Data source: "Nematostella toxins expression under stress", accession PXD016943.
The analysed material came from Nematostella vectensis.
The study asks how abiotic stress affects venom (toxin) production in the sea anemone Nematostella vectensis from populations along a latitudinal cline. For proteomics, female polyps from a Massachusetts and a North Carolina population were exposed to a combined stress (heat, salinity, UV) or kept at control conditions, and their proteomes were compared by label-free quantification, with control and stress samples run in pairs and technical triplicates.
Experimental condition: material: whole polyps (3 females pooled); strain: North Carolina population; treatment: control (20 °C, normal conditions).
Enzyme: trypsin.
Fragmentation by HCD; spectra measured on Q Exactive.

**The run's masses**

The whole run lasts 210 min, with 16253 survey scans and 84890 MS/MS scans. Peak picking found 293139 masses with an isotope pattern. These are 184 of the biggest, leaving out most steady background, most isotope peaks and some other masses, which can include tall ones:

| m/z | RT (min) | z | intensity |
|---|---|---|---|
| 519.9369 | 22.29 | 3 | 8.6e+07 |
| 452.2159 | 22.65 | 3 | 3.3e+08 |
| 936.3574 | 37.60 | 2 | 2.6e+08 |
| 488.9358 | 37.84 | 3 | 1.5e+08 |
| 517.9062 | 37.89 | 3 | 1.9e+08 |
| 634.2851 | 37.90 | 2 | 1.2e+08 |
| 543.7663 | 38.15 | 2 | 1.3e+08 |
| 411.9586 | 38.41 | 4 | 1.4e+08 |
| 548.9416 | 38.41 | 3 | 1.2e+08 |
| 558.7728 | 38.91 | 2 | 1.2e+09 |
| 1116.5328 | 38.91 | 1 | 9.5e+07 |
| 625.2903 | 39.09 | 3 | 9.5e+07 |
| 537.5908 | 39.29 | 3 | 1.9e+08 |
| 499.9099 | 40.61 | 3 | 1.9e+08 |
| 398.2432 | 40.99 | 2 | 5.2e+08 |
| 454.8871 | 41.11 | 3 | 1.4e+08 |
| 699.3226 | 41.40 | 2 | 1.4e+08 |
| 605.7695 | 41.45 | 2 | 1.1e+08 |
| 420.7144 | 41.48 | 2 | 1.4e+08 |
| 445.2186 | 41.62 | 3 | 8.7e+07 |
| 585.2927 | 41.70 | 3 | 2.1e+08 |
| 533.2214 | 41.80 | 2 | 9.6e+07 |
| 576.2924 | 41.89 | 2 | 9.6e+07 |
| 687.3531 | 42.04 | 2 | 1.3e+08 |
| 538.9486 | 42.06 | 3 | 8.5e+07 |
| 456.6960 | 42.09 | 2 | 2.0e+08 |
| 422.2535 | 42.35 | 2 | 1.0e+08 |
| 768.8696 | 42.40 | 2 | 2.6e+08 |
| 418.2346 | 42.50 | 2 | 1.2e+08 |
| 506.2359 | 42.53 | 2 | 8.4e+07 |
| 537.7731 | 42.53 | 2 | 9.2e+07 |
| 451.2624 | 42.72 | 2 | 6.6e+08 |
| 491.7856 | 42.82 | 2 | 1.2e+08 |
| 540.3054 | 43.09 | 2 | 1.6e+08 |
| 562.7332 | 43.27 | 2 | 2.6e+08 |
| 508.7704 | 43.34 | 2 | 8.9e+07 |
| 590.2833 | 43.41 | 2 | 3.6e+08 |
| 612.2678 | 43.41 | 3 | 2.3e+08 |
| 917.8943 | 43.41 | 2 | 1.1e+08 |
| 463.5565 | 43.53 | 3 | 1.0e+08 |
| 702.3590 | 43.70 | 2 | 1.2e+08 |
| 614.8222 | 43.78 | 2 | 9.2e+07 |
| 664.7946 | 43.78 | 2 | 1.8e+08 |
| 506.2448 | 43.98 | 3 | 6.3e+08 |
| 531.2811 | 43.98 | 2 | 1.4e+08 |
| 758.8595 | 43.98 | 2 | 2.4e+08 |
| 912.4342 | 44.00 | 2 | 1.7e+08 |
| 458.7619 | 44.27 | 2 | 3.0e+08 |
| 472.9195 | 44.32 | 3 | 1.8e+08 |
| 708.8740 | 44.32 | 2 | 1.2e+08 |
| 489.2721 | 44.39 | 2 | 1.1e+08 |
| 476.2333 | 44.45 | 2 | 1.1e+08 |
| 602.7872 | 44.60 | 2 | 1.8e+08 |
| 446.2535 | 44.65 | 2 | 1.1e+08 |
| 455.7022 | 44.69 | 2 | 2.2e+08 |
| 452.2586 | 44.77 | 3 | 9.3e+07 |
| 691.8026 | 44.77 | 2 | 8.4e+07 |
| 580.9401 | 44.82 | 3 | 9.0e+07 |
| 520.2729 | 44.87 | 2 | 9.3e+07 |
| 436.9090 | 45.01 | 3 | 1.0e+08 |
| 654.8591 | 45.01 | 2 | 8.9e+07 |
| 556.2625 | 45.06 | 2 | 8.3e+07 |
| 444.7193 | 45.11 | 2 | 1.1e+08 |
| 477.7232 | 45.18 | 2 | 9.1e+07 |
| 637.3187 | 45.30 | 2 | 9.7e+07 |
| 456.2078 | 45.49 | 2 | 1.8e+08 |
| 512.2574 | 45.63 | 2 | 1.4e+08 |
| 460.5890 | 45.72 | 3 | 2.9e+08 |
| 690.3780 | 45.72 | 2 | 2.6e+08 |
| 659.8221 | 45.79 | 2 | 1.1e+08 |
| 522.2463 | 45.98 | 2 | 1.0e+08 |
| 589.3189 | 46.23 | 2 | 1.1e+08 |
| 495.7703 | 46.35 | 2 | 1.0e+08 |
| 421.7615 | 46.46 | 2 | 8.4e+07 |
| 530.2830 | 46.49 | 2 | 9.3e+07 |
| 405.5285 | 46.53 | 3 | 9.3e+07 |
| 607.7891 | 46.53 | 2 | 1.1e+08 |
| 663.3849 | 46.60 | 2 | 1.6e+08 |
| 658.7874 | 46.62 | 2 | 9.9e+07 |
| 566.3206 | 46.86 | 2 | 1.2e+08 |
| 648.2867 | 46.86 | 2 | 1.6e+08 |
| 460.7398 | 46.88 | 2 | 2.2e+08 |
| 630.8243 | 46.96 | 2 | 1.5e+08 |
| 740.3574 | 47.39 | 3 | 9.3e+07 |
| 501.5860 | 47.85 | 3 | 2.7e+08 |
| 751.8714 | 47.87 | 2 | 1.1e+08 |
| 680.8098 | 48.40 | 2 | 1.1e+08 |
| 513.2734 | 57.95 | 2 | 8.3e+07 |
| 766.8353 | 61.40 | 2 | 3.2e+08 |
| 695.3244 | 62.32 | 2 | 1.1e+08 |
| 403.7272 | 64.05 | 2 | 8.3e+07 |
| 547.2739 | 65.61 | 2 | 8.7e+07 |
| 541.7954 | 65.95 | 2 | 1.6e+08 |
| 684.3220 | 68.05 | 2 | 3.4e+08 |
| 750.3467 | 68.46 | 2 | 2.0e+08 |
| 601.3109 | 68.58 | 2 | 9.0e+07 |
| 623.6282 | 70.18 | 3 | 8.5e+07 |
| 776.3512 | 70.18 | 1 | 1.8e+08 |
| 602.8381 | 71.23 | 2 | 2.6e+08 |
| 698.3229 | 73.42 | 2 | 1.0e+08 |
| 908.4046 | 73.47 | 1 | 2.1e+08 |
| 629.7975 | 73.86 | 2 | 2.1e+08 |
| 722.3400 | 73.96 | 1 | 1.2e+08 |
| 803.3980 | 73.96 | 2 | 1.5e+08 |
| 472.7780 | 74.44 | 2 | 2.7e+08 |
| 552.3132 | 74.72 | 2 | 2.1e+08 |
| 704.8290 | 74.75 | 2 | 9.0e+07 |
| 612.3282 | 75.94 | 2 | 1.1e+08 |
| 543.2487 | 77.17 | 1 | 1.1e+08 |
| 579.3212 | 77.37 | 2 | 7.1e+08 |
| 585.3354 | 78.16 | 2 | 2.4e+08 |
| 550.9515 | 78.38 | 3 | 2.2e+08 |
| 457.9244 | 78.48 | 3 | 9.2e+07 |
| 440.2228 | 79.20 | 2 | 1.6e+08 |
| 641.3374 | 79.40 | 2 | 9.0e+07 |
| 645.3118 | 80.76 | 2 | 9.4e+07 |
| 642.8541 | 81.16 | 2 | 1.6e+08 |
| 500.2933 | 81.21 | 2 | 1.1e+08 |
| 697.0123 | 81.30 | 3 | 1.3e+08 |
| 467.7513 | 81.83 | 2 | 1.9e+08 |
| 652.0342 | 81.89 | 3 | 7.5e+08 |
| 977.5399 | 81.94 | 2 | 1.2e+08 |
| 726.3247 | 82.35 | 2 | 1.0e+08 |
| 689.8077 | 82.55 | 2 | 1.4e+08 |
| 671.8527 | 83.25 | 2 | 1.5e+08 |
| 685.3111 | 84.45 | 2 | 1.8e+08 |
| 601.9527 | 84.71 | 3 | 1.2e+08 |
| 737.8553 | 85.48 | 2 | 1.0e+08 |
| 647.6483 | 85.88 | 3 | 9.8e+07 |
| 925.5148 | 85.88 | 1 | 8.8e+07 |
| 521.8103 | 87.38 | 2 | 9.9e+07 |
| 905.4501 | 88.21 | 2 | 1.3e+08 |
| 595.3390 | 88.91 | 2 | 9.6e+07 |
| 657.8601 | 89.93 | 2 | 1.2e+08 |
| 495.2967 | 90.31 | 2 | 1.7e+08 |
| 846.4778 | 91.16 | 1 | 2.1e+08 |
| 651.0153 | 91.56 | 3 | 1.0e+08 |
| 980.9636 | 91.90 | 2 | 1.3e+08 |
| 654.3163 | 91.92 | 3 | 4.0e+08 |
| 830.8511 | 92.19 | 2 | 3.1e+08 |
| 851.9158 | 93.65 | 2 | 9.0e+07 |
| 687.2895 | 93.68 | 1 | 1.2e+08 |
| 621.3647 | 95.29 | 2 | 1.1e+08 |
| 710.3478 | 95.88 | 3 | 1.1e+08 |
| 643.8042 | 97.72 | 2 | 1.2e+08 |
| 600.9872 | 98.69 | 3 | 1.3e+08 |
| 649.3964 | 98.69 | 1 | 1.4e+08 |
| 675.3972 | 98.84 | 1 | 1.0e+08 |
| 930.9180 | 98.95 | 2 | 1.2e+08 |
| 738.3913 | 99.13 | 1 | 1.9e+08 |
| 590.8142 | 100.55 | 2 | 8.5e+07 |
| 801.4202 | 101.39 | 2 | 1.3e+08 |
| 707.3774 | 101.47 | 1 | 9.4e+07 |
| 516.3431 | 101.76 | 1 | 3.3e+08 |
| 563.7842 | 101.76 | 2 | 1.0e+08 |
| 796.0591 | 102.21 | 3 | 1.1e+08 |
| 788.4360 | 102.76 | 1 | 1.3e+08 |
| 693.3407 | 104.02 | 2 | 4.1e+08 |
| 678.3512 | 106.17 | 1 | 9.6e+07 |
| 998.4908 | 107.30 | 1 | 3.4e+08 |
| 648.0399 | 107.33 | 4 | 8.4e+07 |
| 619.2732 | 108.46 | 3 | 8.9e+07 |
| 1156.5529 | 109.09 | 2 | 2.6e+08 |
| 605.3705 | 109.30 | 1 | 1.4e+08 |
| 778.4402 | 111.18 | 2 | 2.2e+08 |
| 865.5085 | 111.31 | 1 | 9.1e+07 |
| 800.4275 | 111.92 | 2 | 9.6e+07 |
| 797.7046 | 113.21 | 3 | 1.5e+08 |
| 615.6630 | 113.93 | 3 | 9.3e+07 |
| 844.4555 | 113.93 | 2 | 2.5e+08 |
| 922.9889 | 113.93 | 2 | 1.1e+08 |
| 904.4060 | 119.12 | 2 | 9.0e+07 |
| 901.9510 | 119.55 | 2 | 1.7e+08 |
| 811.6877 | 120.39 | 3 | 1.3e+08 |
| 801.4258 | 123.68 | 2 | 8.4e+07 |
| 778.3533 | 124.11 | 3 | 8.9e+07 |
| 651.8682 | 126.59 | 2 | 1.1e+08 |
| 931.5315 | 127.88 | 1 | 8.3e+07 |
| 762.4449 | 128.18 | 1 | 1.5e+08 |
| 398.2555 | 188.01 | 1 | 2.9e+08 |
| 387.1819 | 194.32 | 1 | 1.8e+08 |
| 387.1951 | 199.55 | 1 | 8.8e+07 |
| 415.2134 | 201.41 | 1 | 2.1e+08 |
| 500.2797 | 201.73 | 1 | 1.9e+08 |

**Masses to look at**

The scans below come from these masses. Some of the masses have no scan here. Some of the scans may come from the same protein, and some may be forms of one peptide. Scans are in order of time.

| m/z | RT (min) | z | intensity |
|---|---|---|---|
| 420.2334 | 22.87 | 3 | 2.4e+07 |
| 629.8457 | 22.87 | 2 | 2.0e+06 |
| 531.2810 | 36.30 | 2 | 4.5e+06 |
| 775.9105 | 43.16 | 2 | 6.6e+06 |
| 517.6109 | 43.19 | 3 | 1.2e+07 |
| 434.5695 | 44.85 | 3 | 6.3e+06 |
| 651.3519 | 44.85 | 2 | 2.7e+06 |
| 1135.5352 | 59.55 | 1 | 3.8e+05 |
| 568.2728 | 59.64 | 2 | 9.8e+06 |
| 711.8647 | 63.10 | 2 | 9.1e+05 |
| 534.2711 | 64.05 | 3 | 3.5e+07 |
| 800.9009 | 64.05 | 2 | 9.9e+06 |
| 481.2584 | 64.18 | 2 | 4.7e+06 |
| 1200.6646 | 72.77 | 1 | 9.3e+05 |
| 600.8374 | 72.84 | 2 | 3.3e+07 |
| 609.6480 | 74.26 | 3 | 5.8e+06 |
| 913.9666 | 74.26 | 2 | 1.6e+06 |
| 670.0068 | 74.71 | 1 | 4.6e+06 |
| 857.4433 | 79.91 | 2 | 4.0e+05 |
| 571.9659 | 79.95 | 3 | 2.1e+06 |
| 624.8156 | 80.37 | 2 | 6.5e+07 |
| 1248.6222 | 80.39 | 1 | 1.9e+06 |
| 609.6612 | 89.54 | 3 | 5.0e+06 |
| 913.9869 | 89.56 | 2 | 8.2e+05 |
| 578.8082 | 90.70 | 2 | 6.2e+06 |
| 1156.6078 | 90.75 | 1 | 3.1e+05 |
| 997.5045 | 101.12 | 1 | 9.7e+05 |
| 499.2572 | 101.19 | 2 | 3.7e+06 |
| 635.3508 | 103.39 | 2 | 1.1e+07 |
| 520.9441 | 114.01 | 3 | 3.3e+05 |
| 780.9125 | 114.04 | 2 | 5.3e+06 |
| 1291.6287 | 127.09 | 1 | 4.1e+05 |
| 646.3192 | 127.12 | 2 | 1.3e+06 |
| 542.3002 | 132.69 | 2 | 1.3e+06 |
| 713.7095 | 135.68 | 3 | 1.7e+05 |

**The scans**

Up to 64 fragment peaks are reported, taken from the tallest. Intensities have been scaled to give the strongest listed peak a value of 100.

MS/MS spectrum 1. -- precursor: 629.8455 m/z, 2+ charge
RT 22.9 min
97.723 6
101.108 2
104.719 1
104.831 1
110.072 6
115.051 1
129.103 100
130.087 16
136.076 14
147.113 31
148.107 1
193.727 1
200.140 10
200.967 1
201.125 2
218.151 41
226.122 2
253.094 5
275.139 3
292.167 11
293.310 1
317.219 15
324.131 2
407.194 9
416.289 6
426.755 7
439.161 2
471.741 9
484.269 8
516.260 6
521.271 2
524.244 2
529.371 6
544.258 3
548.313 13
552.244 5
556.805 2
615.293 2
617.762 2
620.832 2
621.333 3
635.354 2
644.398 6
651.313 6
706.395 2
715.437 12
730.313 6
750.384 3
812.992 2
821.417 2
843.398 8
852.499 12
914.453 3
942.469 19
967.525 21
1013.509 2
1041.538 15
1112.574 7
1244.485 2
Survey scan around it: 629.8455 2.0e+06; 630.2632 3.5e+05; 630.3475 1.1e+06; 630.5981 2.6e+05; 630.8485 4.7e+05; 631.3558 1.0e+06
Potential peptides:
  YKDHADIVVAK	secure
Peak identities: 147.113 = y1; 218.151 = y2; 317.219 = y3; 416.289 = y4; 529.371 = y5; 644.398 = y6; 715.437 = y7; 852.499 = y8; 426.755 = y8++; 967.525 = y9; 484.269 = y9++; 548.313 = y10++; 292.167 = b2; 407.194 = b3; 544.258 = b4; 615.293 = b5; 730.313 = b6; 843.398 = b7; 942.469 = b8; 471.741 = b8++; 1041.538 = b9; 521.271 = b9++; 1112.574 = b10; 129.103 = y1-H2O; 130.087 = y1-NH3; 200.140 = y2-H2O; 201.125 = y2-NH3; 275.139 = b2-NH3; 516.260 = a4; 620.832 = prec-H2O++; 621.333 = prec-NH3++; 253.094 = int(DH); 324.131 = int(DHA); 439.161 = int(DHAD); 101.108 = imm K; 110.072 = imm H; 136.076 = imm Y

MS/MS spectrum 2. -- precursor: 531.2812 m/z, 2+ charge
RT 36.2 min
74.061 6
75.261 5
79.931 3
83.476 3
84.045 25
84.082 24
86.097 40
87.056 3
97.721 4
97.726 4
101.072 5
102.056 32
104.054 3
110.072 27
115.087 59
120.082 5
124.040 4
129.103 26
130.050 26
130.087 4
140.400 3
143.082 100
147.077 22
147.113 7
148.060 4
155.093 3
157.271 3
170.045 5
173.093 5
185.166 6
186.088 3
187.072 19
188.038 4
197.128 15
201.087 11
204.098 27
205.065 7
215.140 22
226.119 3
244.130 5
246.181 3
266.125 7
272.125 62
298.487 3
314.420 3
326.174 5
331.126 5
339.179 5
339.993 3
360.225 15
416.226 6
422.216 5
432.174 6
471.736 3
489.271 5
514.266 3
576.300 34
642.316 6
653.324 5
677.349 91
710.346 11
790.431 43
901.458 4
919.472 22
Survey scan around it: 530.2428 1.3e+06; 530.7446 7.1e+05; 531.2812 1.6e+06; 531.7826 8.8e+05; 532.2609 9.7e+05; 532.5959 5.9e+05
Potential peptides:
  AAEITSENVK	secure
Peak identities: 147.113 = y1; 246.181 = y2; 360.225 = y3; 489.271 = y4; 576.300 = y5; 677.349 = y6; 339.179 = y6++; 790.431 = y7; 919.472 = y8; 143.082 = b2; 272.125 = b3; 129.103 = y1-H2O; 130.087 = y1-NH3; 901.458 = y8-H2O; 115.087 = a2; 244.130 = a3; 173.093 = int(AE-CO); 197.128 = int(IT-H2O); 201.087 = int(AE); 215.140 = int(IT); 331.126 = int(SEN); 432.174 = int(TSEN); 74.061 = imm T; 84.045 = imm E-H2O; 84.082 = imm K-NH3; 86.097 = imm L/I; 87.056 = imm N; 102.056 = imm E

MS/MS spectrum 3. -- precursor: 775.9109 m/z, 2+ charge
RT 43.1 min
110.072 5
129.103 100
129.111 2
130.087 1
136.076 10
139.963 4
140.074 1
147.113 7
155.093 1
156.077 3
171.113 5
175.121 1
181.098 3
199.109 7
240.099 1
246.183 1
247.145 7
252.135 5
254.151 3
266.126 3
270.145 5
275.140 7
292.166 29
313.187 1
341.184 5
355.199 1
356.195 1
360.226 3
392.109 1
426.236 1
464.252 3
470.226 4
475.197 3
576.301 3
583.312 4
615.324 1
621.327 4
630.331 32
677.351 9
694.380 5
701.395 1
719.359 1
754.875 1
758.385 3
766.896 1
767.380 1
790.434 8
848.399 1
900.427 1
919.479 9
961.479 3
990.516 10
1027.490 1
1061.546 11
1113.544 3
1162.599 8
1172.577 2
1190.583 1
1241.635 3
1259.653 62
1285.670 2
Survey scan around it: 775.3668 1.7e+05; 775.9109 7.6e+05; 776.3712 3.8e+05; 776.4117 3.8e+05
Relative to scan 2, this peptide measures about 489.26 Da heavier. The peaks in common include that scan's y1, y2, y3, y5, y6, y7 and y8.
Potential peptides:
  YKPTAAEITSENVK	secure
Peak identities: 147.113 = y1; 246.183 = y2; 360.226 = y3; 576.301 = y5; 677.351 = y6; 790.434 = y7; 919.479 = y8; 990.516 = y9; 1061.546 = y10; 1162.599 = y11; 1259.653 = y12; 630.331 = y12++; 694.380 = y13++; 292.166 = b2; 129.103 = y1-H2O; 130.087 = y1-NH3; 1241.635 = y12-H2O; 621.327 = y12-H2O++; 275.140 = b2-NH3; 171.113 = int(PT-CO); 181.098 = int(PT-H2O); 199.109 = int(PT); 252.135 = int(PTA-H2O); 270.145 = int(PTA); 341.184 = int(PTAA); 470.226 = int(PTAAE); 583.312 = int(PTAAEI); 136.076 = imm Y

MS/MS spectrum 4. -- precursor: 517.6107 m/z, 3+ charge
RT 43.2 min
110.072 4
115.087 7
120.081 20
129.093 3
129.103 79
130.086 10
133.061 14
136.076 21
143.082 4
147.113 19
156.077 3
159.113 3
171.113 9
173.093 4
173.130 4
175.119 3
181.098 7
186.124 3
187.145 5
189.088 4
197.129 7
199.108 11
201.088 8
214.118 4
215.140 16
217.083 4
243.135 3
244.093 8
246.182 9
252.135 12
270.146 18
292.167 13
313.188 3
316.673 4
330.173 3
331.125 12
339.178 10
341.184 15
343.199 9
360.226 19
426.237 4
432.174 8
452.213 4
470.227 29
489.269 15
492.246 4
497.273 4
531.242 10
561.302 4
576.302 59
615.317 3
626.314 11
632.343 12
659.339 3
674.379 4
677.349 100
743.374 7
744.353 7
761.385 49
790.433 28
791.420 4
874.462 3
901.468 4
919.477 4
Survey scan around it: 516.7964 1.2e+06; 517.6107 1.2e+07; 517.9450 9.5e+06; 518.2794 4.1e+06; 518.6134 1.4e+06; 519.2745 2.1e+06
Same neutral mass as scan 3, in a different charge state and at about the same time. Shared peaks include scan 3's b2, y1, y2, y3, y5, y6, y7 and y8.
Potential peptides:
  YKPTAAEITSENVK	secure
Peak identities: 147.113 = y1; 246.182 = y2; 360.226 = y3; 489.269 = y4; 576.302 = y5; 677.349 = y6; 339.178 = y6++; 790.433 = y7; 919.477 = y8; 292.167 = b2; 561.302 = b5; 632.343 = b6; 316.673 = b6++; 761.385 = b7; 874.462 = b8; 129.103 = y1-H2O; 130.086 = y1-NH3; 343.199 = y3-NH3; 659.339 = y6-H2O; 330.173 = y6-H2O++; 901.468 = y8-H2O; 615.317 = b6-NH3; 743.374 = b7-H2O; 744.353 = b7-NH3; 115.087 = int(AA-CO); 143.082 = int(AA); 171.113 = int(PT-CO); 173.093 = int(TA); 181.098 = int(PT-H2O); 186.124 = int(NV-CO); 187.145 = int(IT-CO); 189.088 = int(TS); 197.129 = int(IT-H2O); 199.108 = int(PT); 201.088 = int(AE); 214.118 = int(NV); 215.140 = int(IT); 217.083 = int(SE); 243.135 = int(EI); 244.093 = int(EN); 252.135 = int(PTA-H2O); 270.146 = int(PTA); 331.125 = int(SEN); 341.184 = int(PTAA); 432.174 = int(TSEN); 470.227 = int(PTAAE); 136.076 = imm Y

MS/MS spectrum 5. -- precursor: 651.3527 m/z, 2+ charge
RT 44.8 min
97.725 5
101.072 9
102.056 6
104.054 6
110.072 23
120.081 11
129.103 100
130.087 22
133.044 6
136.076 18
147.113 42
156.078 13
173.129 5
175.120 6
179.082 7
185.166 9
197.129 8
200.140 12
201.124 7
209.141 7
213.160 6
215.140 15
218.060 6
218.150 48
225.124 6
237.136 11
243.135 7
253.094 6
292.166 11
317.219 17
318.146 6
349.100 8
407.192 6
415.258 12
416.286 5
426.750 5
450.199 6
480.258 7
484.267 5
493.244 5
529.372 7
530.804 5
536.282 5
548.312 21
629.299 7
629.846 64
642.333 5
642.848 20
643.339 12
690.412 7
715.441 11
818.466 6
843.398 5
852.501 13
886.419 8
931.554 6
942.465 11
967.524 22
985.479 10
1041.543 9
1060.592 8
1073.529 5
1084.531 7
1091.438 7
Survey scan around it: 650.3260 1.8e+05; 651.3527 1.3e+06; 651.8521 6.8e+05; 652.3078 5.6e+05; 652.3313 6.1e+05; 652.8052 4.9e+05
Compared with scan 1, this peptide measures about 43.01 Da heavier. Recurring here: that scan's y4, y5, y7, y8, y8++, y9, y9++ and y10++. Shifted by that mass, divided by the ion's charge: that scan's b3 to 450.199, b7 to 886.419, b8 to 985.479, b8++ to 493.244, b9 to 1084.531.
Potential peptides:
  (carb)-YKDHADIVVAK	probable
Peak identities: 147.113 = y1; 218.150 = y2; 317.219 = y3; 416.286 = y4; 529.372 = y5; 715.441 = y7; 852.501 = y8; 426.750 = y8++; 967.524 = y9; 484.267 = y9++; 548.312 = y10++; 450.199 = b3; 886.419 = b7; 985.479 = b8; 493.244 = b8++; 1084.531 = b9; 129.103 = y1-H2O; 130.087 = y1-NH3; 200.140 = y2-H2O; 201.124 = y2-NH3; 318.146 = b2-NH3; 179.082 = a1; 642.333 = prec-H2O++; 110.072 = imm H; 136.076 = imm Y

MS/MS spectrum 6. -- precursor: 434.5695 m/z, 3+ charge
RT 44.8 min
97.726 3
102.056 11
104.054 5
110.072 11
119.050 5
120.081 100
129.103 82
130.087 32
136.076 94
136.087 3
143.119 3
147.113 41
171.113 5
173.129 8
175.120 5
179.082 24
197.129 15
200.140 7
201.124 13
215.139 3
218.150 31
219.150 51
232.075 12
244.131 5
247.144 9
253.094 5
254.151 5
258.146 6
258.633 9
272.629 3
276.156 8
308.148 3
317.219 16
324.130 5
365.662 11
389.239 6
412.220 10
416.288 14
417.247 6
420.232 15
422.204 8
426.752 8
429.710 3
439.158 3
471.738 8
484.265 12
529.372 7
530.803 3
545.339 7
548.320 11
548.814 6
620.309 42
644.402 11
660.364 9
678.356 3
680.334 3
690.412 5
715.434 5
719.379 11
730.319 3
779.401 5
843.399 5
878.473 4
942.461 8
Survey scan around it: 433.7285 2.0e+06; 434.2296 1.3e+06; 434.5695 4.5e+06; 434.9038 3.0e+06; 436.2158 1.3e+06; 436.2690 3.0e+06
Same neutral mass as scan 5, in a different charge state and at about the same time. Recurring here: scan 5's y1, y2, y3, y4, y5, y7, y8++ and y9++.
Potential peptides:
  (carb)-YKDHADIVVAK	probable
Peak identities: 147.113 = y1; 218.150 = y2; 317.219 = y3; 416.288 = y4; 529.372 = y5; 644.402 = y6; 715.434 = y7; 426.752 = y8++; 484.265 = y9++; 129.103 = y1-H2O; 130.087 = y1-NH3; 200.140 = y2-H2O; 201.124 = y2-NH3; 179.082 = a1; 422.204 = a3; 324.130 = int(DHA); 439.158 = int(DHAD); 110.072 = imm H; 136.076 = imm Y

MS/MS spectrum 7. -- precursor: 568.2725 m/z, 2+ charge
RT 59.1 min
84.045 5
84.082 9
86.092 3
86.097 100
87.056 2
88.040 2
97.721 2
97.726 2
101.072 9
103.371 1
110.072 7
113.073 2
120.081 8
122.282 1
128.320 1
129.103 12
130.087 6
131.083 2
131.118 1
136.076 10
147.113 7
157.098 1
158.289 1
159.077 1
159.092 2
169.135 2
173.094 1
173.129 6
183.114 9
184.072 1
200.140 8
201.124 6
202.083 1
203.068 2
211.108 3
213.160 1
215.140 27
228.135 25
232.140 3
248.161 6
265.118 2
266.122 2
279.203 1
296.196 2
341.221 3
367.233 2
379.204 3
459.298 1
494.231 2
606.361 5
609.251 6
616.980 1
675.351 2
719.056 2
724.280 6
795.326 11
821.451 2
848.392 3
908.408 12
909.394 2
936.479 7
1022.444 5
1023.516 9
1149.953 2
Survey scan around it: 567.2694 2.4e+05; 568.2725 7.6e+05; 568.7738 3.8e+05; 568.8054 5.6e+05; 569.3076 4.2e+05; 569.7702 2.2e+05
Potential peptides:
  INLADDDMTK	secure
Peak identities: 147.113 = y1; 248.161 = y2; 379.204 = y3; 494.231 = y4; 609.251 = y5; 724.280 = y6; 795.326 = y7; 908.408 = y8; 1022.444 = y9; 228.135 = b2; 341.221 = b3; 129.103 = y1-H2O; 130.087 = y1-NH3; 211.108 = b2-NH3; 200.140 = a2; 84.082 = imm K-NH3; 86.097 = imm L/I; 87.056 = imm N; 88.040 = imm D

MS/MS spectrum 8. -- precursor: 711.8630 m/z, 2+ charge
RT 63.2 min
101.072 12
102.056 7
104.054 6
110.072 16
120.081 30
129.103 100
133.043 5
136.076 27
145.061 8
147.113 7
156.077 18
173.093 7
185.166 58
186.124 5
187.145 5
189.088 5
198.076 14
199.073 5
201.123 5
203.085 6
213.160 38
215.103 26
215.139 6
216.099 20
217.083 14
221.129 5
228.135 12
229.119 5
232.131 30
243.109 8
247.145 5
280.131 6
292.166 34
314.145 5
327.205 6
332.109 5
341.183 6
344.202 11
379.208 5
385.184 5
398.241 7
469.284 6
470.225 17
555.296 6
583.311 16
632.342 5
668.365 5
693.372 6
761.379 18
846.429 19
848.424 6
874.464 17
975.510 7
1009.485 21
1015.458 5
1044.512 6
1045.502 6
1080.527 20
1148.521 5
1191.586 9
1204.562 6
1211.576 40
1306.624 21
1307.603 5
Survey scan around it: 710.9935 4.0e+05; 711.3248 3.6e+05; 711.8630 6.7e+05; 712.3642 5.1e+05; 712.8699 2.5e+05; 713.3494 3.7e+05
Compared with scan 4, this peptide measures about 128.10 Da lighter. The peaks in common include scan 4's b2, b6, b7 and b8. Shifted by that mass: scan 4's y3 to 232.131 (y2 here).
Potential peptides:
  YKPTAAEITSENV	secure
Peak identities: 232.131 = y2; 292.166 = b2; 632.342 = b6; 761.379 = b7; 874.464 = b8; 975.510 = b9; 1191.586 = b11; 215.103 = y2-NH3; 1045.502 = b10-NH3; 327.205 = int(KPT); 341.183 = int(PTAA); 398.241 = int(KPTA); 470.225 = int(PTAAE); 583.311 = int(PTAAEI); 102.056 = imm E; 136.076 = imm Y

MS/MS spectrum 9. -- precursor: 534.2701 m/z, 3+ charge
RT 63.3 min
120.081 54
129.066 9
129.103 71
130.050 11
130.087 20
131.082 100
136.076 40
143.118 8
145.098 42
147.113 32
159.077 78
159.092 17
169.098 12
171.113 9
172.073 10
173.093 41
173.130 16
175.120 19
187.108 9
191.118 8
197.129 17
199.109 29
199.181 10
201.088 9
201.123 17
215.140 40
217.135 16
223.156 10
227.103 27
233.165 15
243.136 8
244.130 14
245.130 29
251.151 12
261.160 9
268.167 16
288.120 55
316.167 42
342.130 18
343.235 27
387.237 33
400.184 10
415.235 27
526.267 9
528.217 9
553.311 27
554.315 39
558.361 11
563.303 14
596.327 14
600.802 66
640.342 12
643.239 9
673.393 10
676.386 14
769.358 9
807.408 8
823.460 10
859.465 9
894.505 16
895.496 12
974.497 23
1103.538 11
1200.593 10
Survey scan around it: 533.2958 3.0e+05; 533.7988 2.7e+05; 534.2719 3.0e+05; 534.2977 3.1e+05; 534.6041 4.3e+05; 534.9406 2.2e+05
Potential peptides:
  SAEIPEDWDSKPVK	secure
Peak identities: 147.113 = y1; 343.235 = y3; 558.361 = y5; 673.393 = y6; 859.465 = y7; 974.497 = y8; 1103.538 = y9; 1200.593 = y10; 600.802 = y10++; 159.077 = b2; 288.120 = b3; 129.103 = y1-H2O; 130.087 = y1-NH3; 131.082 = a2; 342.130 = int(PED); 643.239 = int(PEDWD); 159.092 = imm W

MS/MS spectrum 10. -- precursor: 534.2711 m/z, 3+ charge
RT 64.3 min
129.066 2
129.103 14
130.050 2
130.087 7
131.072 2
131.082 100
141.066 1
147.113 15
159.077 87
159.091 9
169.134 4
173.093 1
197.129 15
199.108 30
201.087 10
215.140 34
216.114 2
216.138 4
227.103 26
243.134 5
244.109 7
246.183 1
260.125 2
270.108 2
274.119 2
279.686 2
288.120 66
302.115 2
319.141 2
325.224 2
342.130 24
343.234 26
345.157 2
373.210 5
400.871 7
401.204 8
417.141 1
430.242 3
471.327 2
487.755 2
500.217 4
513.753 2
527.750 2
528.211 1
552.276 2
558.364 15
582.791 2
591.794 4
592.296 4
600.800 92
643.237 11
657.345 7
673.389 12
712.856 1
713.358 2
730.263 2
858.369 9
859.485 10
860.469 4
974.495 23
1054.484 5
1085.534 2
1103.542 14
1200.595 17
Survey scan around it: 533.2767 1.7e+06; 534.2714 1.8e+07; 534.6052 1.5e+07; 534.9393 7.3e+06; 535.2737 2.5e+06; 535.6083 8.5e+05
Same precursor as scan 9. Recurring here: scan 9's y1, y3, y5, y6, y8, y9, y10 and y10++.
Potential peptides:
  SAEIPEDWDSKPVK	secure
Peak identities: 147.113 = y1; 246.183 = y2; 343.234 = y3; 471.327 = y4; 558.364 = y5; 279.686 = y5++; 673.389 = y6; 430.242 = y7++; 974.495 = y8; 487.755 = y8++; 1103.542 = y9; 552.276 = y9++; 1200.595 = y10; 600.800 = y10++; 657.345 = y11++; 159.077 = b2; 288.120 = b3; 401.204 = b4; 129.103 = y1-H2O; 130.087 = y1-NH3; 325.224 = y3-H2O; 1085.534 = y9-H2O; 591.794 = y10-H2O++; 712.856 = y12-H2O++; 713.358 = y12-NH3++; 141.066 = b2-H2O; 270.108 = b3-H2O; 131.082 = a2; 260.125 = a3; 373.210 = a4; 169.134 = int(PV-CO); 173.093 = int(AE-CO); 197.129 = int(PV); 199.108 = int(PE-CO); 201.087 = int(AE); 215.140 = int(EI-CO); 227.103 = int(PE); 243.134 = int(EI); 274.119 = int(DW-CO); 302.115 = int(DW); 342.130 = int(PED); 417.141 = int(DWD); 528.211 = int(PEDW); 643.237 = int(PEDWD); 159.091 = imm W; 592.296 = y10-H2O++ isotope

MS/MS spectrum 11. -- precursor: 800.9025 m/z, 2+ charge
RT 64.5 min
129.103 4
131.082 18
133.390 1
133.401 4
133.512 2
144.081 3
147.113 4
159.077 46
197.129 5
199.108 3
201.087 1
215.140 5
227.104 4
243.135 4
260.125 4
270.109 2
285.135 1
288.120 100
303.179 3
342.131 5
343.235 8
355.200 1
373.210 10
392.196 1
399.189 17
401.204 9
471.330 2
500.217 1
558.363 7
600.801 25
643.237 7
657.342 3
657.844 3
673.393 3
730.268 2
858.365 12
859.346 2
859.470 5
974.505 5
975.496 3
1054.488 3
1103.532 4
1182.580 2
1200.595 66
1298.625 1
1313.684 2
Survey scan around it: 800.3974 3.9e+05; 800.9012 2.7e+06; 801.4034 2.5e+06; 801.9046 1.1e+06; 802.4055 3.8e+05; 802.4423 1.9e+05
The same neutral mass as scan 10, at another charge and at about the same time. The peaks in common include that scan's y4, y5, y6, y8, y9, y10, y10++ and y11++.
Potential peptides:
  SAEIPEDWDSKPVK	secure
Peak identities: 147.113 = y1; 343.235 = y3; 471.330 = y4; 558.363 = y5; 673.393 = y6; 859.470 = y7; 974.505 = y8; 1103.532 = y9; 1200.595 = y10; 600.801 = y10++; 1313.684 = y11; 657.342 = y11++; 159.077 = b2; 288.120 = b3; 401.204 = b4; 129.103 = y1-H2O; 1182.580 = y10-H2O; 270.109 = b3-H2O; 131.082 = a2; 260.125 = a3; 373.210 = a4; 197.129 = int(PV); 199.108 = int(PE-CO); 201.087 = int(AE); 215.140 = int(EI-CO); 227.104 = int(PE); 243.135 = int(EI); 342.131 = int(PED); 643.237 = int(PEDWD); 730.268 = int(PEDWDS); 657.844 = y11++ isotope

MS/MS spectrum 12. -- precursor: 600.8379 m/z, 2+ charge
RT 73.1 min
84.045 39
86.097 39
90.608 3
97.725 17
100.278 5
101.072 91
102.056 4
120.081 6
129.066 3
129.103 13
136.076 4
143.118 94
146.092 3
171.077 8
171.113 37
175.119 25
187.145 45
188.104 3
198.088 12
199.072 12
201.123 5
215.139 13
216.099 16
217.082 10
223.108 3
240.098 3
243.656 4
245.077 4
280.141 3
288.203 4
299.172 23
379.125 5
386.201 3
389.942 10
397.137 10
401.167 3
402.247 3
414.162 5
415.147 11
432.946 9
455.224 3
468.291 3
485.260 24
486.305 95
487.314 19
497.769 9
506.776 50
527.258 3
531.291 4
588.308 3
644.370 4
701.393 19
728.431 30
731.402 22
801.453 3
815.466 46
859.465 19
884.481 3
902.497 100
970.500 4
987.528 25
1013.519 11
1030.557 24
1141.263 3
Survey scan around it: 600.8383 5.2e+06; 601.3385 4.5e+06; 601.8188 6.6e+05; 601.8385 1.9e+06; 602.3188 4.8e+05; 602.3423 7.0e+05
Potential peptides:
  GIQSSELPTIR	secure
Peak identities: 175.119 = y1; 288.203 = y2; 486.305 = y4; 728.431 = y6; 815.466 = y7; 902.497 = y8; 1030.557 = y9; 171.113 = b2; 299.172 = b3; 386.201 = b4; 468.291 = y4-H2O; 884.481 = y8-H2O; 1013.519 = y9-NH3; 506.776 = y9-H2O++; 455.224 = b5-H2O; 143.118 = a2; 187.145 = int(TI-CO); 188.104 = int(QS-CO); 198.088 = int(QS-H2O); 199.072 = int(SE-H2O); 215.139 = int(TI); 216.099 = int(QS); 217.082 = int(SE); 84.045 = imm E-H2O; 86.097 = imm L/I; 101.072 = imm Q; 102.056 = imm E

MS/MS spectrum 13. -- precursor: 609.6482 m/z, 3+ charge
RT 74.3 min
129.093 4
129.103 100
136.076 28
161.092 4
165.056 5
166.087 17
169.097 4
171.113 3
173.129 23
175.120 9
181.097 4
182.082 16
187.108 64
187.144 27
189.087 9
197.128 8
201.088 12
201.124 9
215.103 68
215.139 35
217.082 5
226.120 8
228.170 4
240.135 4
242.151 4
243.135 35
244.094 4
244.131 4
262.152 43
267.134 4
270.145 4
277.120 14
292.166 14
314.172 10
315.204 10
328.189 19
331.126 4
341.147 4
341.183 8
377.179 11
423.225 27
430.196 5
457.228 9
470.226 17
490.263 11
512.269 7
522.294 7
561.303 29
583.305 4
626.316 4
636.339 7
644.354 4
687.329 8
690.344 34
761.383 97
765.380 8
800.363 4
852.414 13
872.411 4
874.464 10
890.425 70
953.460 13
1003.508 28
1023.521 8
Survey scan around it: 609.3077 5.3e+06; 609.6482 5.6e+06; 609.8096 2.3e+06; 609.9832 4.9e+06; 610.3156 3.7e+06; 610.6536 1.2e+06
Relative to scan 4, the neutral mass is about 276.11 Da heavier. Recurring here: scan 4's b2, b5, b7 and b8. Moved by the same mass: that scan's y1 to 423.225 (y3 here), y2 to 522.294 (y4 here), y3 to 636.339 (y5 here), y4 to 765.380 (y6 here), y5 to 852.414 (y7 here).
Potential peptides:
  YKPTAAEITSENVKEF	secure
Peak identities: 166.087 = y1; 423.225 = y3; 522.294 = y4; 636.339 = y5; 765.380 = y6; 852.414 = y7; 953.460 = y8; 292.166 = b2; 490.263 = b4; 561.303 = b5; 761.383 = b7; 874.464 = b8; 277.120 = y2-H2O; 226.120 = int(TAA-H2O); 244.131 = int(TAA); 270.145 = int(PTA); 314.172 = int(AEI); 331.126 = int(SEN); 341.183 = int(PTAA); 430.196 = int(SENV); 470.226 = int(PTAAE); 136.076 = imm Y

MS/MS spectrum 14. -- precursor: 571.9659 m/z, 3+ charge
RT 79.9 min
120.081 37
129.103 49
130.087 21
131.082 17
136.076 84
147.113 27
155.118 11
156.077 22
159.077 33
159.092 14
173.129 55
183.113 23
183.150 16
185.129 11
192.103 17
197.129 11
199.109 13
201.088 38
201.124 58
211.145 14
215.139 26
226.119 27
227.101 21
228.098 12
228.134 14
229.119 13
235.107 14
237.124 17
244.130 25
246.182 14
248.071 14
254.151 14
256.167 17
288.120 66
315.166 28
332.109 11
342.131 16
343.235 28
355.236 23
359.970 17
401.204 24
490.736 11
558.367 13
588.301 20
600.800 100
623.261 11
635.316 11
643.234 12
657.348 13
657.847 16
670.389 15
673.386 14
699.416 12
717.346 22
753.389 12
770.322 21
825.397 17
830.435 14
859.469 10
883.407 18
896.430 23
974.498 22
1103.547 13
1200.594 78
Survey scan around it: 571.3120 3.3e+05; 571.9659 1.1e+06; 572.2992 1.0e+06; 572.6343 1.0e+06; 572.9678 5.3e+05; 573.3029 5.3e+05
Relative to scan 10, the neutral mass is about 113.08 Da heavier. The peaks in common include scan 10's y3, y5, y6, y8, y9, y10, y10++ and y11++. Shifted by that mass: scan 10's b3 to 401.204 (b4 here).
Potential peptides:
  LSAEIPEDWDSKPVK	secure
Peak identities: 147.113 = y1; 246.182 = y2; 343.235 = y3; 558.367 = y5; 673.386 = y6; 859.469 = y7; 974.498 = y8; 1103.547 = y9; 1200.594 = y10; 600.800 = y10++; 657.348 = y11++; 201.124 = b2; 401.204 = b4; 129.103 = y1-H2O; 130.087 = y1-NH3; 183.113 = b2-H2O; 254.151 = b3-H2O; 173.129 = a2; 288.120 = int(SAE); 342.131 = int(PED); 643.234 = int(PEDWD); 159.092 = imm W; 657.847 = y11++ isotope

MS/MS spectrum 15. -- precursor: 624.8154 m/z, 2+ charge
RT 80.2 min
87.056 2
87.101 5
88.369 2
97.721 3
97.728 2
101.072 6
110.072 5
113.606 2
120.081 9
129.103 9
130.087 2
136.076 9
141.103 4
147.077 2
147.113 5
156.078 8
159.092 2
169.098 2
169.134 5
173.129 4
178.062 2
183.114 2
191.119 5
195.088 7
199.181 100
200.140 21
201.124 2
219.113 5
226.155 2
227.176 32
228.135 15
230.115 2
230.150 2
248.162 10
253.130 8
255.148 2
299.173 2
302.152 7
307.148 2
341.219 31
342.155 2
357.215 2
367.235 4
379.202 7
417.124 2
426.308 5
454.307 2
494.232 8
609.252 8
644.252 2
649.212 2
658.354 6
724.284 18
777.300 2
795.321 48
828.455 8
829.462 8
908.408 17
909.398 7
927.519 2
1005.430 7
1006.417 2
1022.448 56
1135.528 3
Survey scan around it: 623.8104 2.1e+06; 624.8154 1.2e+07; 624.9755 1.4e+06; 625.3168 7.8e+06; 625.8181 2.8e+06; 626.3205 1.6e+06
Against scan 7, this peptide measures about 113.09 Da heavier. The peaks in common include that scan's y2, y3, y4, y5, y6, y7, y8 and y9. Moved by the same mass: scan 7's b2 to 341.219 (b3 here), b3 to 454.307 (b4 here).
Potential peptides:
  LINLADDDMTK	secure
Peak identities: 147.113 = y1; 248.162 = y2; 379.202 = y3; 494.232 = y4; 609.252 = y5; 724.284 = y6; 795.321 = y7; 908.408 = y8; 1022.448 = y9; 1135.528 = y10; 227.176 = b2; 341.219 = b3; 454.307 = b4; 129.103 = y1-H2O; 130.087 = y1-NH3; 230.150 = y2-H2O; 1005.430 = y9-NH3; 199.181 = a2; 426.308 = a4; 200.140 = int(IN-CO); 228.135 = int(IN); 299.173 = int(NLA); 417.124 = int(ADDD); 87.056 = imm N

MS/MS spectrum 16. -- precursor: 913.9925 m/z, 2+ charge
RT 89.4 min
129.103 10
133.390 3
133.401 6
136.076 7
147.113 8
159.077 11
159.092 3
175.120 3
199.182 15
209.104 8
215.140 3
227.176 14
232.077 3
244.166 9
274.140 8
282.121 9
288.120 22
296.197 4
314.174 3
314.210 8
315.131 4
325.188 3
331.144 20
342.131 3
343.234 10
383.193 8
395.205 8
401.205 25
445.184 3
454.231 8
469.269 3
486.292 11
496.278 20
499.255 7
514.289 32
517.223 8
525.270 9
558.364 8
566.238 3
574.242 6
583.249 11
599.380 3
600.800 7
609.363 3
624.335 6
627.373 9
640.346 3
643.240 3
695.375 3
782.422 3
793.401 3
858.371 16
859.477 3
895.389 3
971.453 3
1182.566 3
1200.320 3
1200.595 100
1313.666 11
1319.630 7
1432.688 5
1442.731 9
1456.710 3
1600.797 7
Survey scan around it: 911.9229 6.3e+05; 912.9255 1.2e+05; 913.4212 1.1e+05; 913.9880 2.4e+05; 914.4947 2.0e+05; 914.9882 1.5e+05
Compared with scan 14, the neutral mass is about 113.09 Da heavier. The peaks in common include that scan's y1, y3, y5, y7, y10 and y10++. Shifted by that mass: that scan's b2 to 314.210 (b3 here), b4 to 514.289 (b5 here).
Potential peptides:
  LLSAEIPEDWDSKPVK	secure
Peak identities: 147.113 = y1; 343.234 = y3; 558.364 = y5; 859.477 = y7; 1200.595 = y10; 600.800 = y10++; 1313.666 = y11; 1442.731 = y12; 1600.797 = y14; 227.176 = b2; 314.210 = b3; 514.289 = b5; 627.373 = b6; 129.103 = y1-H2O; 296.197 = b3-H2O; 496.278 = b5-H2O; 609.363 = b6-H2O; 199.182 = a2; 486.292 = a5; 599.380 = a6; 159.077 = int(SA); 288.120 = int(SAE); 314.174 = int(AEI); 342.131 = int(PED); 401.205 = int(LSAE); 643.240 = int(PEDWD); 159.092 = imm W

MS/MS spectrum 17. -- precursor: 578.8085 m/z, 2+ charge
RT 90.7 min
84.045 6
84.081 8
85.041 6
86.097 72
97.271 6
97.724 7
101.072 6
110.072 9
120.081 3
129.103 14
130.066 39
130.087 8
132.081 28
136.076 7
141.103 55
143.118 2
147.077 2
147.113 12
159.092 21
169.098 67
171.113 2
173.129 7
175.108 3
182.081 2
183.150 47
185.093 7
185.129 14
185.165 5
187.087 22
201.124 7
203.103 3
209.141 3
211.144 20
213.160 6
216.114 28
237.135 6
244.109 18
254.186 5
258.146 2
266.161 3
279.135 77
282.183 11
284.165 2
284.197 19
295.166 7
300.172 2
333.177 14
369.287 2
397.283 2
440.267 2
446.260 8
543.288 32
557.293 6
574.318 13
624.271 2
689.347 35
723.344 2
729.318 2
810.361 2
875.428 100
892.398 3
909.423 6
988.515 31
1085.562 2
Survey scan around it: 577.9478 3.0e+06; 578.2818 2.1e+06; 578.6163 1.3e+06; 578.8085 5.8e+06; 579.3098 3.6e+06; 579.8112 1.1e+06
Potential peptides:
  APIWDQLGEK	secure
Peak identities: 147.113 = y1; 333.177 = y3; 446.260 = y4; 574.318 = y5; 689.347 = y6; 875.428 = y7; 988.515 = y8; 1085.562 = y9; 543.288 = y9++; 169.098 = b2; 282.183 = b3; 129.103 = y1-H2O; 130.087 = y1-NH3; 258.146 = y2-H2O; 557.293 = y5-NH3; 141.103 = a2; 254.186 = a3; 143.118 = int(LG-CO); 171.113 = int(LG); 183.150 = int(PI-CO); 211.144 = int(PI); 300.172 = int(IW); 84.045 = imm E-H2O; 84.081 = imm K-NH3; 86.097 = imm L/I; 101.072 = imm Q; 159.092 = imm W

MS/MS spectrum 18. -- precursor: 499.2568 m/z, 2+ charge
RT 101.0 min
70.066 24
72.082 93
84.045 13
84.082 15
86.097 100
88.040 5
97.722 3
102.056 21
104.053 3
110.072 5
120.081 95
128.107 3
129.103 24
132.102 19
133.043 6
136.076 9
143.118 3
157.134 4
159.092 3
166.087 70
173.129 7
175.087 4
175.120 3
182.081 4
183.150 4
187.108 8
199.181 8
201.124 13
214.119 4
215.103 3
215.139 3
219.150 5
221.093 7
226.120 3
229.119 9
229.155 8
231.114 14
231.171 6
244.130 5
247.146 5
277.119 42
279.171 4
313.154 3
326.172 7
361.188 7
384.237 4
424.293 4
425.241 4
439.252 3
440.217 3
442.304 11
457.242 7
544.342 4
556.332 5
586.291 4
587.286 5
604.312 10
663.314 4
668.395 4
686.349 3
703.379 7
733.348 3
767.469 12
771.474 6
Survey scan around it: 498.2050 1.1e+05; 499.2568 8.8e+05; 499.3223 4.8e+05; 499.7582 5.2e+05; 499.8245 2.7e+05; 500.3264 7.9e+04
Potential peptides:
  DKNVFVEF	probable
Peak identities: 166.087 = y1; 244.130 = b2; 457.242 = b4; 604.312 = b5; 703.379 = b6; 277.119 = y2-H2O; 226.120 = b2-H2O; 440.217 = b4-NH3; 587.286 = b5-NH3; 686.349 = b6-NH3; 88.040 = a1; 201.124 = int(VE-CO); 214.119 = int(NV); 219.150 = int(VF-CO); 229.119 = int(VE); 247.146 = int(VF); 361.188 = int(NVF); 72.082 = imm V; 84.045 = imm E-H2O; 84.082 = imm K-NH3; 102.056 = imm E; 120.081 = imm F

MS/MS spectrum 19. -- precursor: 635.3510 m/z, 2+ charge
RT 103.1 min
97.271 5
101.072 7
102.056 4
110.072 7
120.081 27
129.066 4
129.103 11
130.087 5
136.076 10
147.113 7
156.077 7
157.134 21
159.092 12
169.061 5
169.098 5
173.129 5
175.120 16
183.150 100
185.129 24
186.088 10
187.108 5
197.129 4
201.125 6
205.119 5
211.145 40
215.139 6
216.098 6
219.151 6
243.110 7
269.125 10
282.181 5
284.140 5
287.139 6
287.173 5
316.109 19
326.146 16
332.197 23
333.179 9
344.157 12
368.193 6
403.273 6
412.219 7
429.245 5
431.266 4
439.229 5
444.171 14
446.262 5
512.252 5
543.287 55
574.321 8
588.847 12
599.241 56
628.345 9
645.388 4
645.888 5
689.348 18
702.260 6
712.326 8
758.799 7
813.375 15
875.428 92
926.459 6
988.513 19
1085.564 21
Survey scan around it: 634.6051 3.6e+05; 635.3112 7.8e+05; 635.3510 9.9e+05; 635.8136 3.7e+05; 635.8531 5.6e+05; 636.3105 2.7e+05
Relative to scan 17, the neutral mass is about 113.09 Da heavier. The peaks in common include that scan's y3, y4, y5, y6, y7, y8, y9 and y9++. Shifted by that mass: that scan's b2 to 282.181 (b3 here).
Potential peptides:
  LAPIWDQLGEK	secure
Peak identities: 147.113 = y1; 333.179 = y3; 446.262 = y4; 574.321 = y5; 689.348 = y6; 875.428 = y7; 988.513 = y8; 1085.564 = y9; 543.287 = y9++; 185.129 = b2; 282.181 = b3; 129.103 = y1-H2O; 130.087 = y1-NH3; 157.134 = a2; 512.252 = int(PIWD); 101.072 = imm Q; 102.056 = imm E; 159.092 = imm W

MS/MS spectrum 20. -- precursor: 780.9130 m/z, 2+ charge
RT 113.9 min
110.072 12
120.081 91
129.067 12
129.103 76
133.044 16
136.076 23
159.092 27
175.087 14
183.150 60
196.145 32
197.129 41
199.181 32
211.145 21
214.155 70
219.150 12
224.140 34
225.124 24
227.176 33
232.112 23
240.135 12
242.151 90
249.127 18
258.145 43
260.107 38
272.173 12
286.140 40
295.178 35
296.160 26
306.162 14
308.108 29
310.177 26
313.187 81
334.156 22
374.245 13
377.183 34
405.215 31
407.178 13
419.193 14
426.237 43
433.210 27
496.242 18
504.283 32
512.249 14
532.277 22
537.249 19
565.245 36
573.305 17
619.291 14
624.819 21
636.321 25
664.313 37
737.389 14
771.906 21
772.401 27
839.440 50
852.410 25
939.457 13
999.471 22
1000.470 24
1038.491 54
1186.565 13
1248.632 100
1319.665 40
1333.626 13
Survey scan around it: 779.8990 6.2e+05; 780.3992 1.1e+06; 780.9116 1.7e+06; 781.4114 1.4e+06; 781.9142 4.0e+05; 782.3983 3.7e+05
Potential peptides:
  QLAPIWDQLGEKY	secure
Peak identities: 310.177 = y2; 496.242 = y4; 737.389 = y6; 852.410 = y7; 1038.491 = y8; 1248.632 = y10; 624.819 = y10++; 1319.665 = y11; 242.151 = b2; 313.187 = b3; 224.140 = b2-H2O; 225.124 = b2-NH3; 295.178 = b3-H2O; 296.160 = b3-NH3; 214.155 = a2; 771.906 = prec-H2O++; 772.401 = prec-NH3++; 512.249 = int(PIWD); 136.076 = imm Y; 159.092 = imm W

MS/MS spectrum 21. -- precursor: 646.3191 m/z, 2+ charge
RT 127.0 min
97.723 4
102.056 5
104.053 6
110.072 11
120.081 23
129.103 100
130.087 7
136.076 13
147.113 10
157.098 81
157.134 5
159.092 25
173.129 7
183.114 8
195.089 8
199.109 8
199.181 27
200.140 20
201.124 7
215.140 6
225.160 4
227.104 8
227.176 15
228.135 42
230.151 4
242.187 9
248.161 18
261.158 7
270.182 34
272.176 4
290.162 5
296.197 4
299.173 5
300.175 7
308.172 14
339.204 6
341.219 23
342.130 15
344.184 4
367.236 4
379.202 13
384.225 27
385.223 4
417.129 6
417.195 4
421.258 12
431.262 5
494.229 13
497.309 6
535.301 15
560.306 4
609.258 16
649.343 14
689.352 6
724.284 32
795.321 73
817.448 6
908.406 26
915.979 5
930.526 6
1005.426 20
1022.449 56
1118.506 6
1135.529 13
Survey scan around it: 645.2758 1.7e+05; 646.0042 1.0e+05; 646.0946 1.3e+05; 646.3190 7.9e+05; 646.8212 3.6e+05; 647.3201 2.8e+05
Compared with scan 15, this peptide measures about 43.01 Da heavier. Recurring here: that scan's y3, y4, y5, y6, y7, y8, y9 and y10. Moved by the same mass: that scan's b2 to 270.182, b3 to 384.225, b4 to 497.309.
Potential peptides:
  (carb)-LINLADDDMTK	probable
Peak identities: 147.113 = y1; 248.161 = y2; 379.202 = y3; 494.229 = y4; 609.258 = y5; 724.284 = y6; 795.321 = y7; 908.406 = y8; 1022.449 = y9; 1135.529 = y10; 157.098 = b1; 270.182 = b2; 384.225 = b3; 497.309 = b4; 130.087 = y1-NH3; 230.151 = y2-H2O; 1005.426 = y9-NH3; 1118.506 = y10-NH3; 129.103 = a1; 242.187 = a2; 200.140 = int(IN-CO); 228.135 = int(IN); 299.173 = int(NLA); 341.219 = int(INL); 417.129 = int(ADDD); 104.053 = imm M

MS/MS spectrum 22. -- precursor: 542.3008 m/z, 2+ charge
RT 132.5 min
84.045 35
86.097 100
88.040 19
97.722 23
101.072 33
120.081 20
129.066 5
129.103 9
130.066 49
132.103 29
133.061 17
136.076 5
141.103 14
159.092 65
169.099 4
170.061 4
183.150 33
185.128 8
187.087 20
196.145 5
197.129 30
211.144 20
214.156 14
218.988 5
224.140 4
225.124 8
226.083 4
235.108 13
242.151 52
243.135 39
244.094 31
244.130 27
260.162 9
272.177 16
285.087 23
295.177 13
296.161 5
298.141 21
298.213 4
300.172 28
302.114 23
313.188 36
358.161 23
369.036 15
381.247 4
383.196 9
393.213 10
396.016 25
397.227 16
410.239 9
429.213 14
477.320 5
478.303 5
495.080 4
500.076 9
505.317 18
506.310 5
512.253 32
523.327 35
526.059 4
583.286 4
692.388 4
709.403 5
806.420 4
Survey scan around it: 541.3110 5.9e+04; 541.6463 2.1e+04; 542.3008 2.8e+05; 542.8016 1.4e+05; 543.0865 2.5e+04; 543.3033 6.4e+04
Relative to scan 20, the neutral mass is about 477.22 Da lighter. Recurring here: that scan's b2 and b3. Moved by the same mass: scan 20's y6 to 260.162 (y2 here).
Potential peptides:
  QLAPIWDQL	secure
Peak identities: 132.103 = y1; 260.162 = y2; 242.151 = b2; 313.188 = b3; 410.239 = b4; 523.327 = b5; 709.403 = b6; 243.135 = y2-NH3; 358.161 = y3-NH3; 224.140 = b2-H2O; 225.124 = b2-NH3; 295.177 = b3-H2O; 296.161 = b3-NH3; 393.213 = b4-NH3; 505.317 = b5-H2O; 806.420 = b7-H2O; 101.072 = a1; 214.156 = a2; 141.103 = int(AP-CO); 169.099 = int(AP); 183.150 = int(PI-CO); 185.128 = int(LA); 211.144 = int(PI); 244.094 = int(DQ); 272.177 = int(IW-CO); 300.172 = int(IW); 302.114 = int(WD); 397.227 = int(PIW); 512.253 = int(PIWD); 84.045 = imm Q-NH3; 86.097 = imm L/I; 88.040 = imm D; 159.092 = imm W

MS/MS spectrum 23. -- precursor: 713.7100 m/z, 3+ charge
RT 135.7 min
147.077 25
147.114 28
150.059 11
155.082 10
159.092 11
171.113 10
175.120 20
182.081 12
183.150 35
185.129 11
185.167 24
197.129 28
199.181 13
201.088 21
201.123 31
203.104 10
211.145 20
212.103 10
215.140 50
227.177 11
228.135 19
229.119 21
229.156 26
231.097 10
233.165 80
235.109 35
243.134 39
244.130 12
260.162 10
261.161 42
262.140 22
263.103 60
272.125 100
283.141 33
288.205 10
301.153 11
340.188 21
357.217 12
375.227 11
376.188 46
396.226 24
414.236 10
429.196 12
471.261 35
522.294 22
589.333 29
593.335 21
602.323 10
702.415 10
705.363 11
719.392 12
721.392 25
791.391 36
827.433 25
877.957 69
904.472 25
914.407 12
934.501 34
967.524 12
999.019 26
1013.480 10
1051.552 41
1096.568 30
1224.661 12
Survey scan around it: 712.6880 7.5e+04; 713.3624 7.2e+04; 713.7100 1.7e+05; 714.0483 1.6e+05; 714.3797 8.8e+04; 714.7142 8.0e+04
Relative to scan 2, the neutral mass is about 1077.56 Da heavier. Shared peaks include that scan's b3 and y1. Moved by the same mass, divided by the ion's charge: scan 2's y6++ to 877.957 (y15++ here).
Potential peptides:
  AAEITSENVKEFVQAFLDK	secure
Peak identities: 147.114 = y1; 262.140 = y2; 375.227 = y3; 522.294 = y4; 593.335 = y5; 721.392 = y6; 967.524 = y8; 1096.568 = y9; 1224.661 = y10; 719.392 = y12++; 827.433 = y14++; 877.957 = y15++; 934.501 = y16++; 999.019 = y17++; 272.125 = b3; 357.217 = y3-H2O; 244.130 = a3; 376.188 = int(EFV); 471.261 = int(ENVK)

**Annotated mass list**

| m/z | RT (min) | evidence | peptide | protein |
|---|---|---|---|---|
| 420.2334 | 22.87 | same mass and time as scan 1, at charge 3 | YKDHADIVVAK | Protein disulfide-isomerase (A7SHH5) |
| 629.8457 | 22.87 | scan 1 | YKDHADIVVAK | Protein disulfide-isomerase (A7SHH5) |
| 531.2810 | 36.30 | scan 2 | AAEITSENVK | Protein disulfide-isomerase (A7SHH5) |
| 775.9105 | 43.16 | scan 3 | YKPTAAEITSENVK | Protein disulfide-isomerase (A7SHH5) |
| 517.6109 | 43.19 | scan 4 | YKPTAAEITSENVK | Protein disulfide-isomerase (A7SHH5) |
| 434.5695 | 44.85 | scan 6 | (carb)-YKDHADIVVAK | Protein disulfide-isomerase (A7SHH5) |
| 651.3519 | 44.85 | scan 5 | (carb)-YKDHADIVVAK | Protein disulfide-isomerase (A7SHH5) |
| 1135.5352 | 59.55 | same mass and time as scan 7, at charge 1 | INLADDDMTK | Protein disulfide-isomerase (A7SHH5) |
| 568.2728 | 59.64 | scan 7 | INLADDDMTK | Protein disulfide-isomerase (A7SHH5) |
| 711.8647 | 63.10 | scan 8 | YKPTAAEITSENV | Protein disulfide-isomerase (A7SHH5) |
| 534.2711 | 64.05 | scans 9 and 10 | SAEIPEDWDSKPVK | Protein disulfide-isomerase (A7SHH5) |
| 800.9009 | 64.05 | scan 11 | SAEIPEDWDSKPVK | Protein disulfide-isomerase (A7SHH5) |
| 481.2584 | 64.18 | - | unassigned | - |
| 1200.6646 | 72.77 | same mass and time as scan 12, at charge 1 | GIQSSELPTIR | Protein disulfide-isomerase (A7SHH5) |
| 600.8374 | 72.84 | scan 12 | GIQSSELPTIR | Protein disulfide-isomerase (A7SHH5) |
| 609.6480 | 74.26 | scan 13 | YKPTAAEITSENVKEF | Protein disulfide-isomerase (A7SHH5) |
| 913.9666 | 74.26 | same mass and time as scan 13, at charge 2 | YKPTAAEITSENVKEF | Protein disulfide-isomerase (A7SHH5) |
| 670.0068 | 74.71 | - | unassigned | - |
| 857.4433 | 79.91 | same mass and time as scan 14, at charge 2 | LSAEIPEDWDSKPVK | Protein disulfide-isomerase (A7SHH5) |
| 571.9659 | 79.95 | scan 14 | LSAEIPEDWDSKPVK | Protein disulfide-isomerase (A7SHH5) |
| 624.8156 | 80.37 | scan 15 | LINLADDDMTK | Protein disulfide-isomerase (A7SHH5) |
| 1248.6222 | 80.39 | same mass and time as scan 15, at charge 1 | LINLADDDMTK | Protein disulfide-isomerase (A7SHH5) |
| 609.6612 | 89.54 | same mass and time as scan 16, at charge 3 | LLSAEIPEDWDSKPVK | Protein disulfide-isomerase (A7SHH5) |
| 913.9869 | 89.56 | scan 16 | LLSAEIPEDWDSKPVK | Protein disulfide-isomerase (A7SHH5) |
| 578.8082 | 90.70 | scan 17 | APIWDQLGEK | Protein disulfide-isomerase (A7SHH5) |
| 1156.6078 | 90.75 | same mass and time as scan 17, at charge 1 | APIWDQLGEK | Protein disulfide-isomerase (A7SHH5) |
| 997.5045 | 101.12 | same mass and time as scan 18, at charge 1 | DKNVFVEF | Protein disulfide-isomerase (A7SHH5) |
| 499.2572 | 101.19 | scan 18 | DKNVFVEF | Protein disulfide-isomerase (A7SHH5) |
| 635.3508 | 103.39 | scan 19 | LAPIWDQLGEK | Protein disulfide-isomerase (A7SHH5) |
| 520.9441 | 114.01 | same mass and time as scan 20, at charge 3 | QLAPIWDQLGEKY | Protein disulfide-isomerase (A7SHH5) |
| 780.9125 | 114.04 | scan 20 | QLAPIWDQLGEKY | Protein disulfide-isomerase (A7SHH5) |
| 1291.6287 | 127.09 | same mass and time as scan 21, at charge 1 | (carb)-LINLADDDMTK | Protein disulfide-isomerase (A7SHH5) |
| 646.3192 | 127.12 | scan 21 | (carb)-LINLADDDMTK | Protein disulfide-isomerase (A7SHH5) |
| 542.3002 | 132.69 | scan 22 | QLAPIWDQL | Protein disulfide-isomerase (A7SHH5) |
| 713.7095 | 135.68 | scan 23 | AAEITSENVKEFVQAFLDK | Protein disulfide-isomerase (A7SHH5) |

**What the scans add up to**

- Scans 1, 2, 3, 4, 5, 6, 7, 8, 9, 10, 11, 12, 13, 14, 15, 16, 17, 18, 19, 20, 21, 22 and 23: 17 peptides of Protein disulfide-isomerase (NEMVEDRAFT_v1g118540, A7SHH5). These scans cover residues 302-346, 352-367, 382-389 and 399-421 of its 481 residues.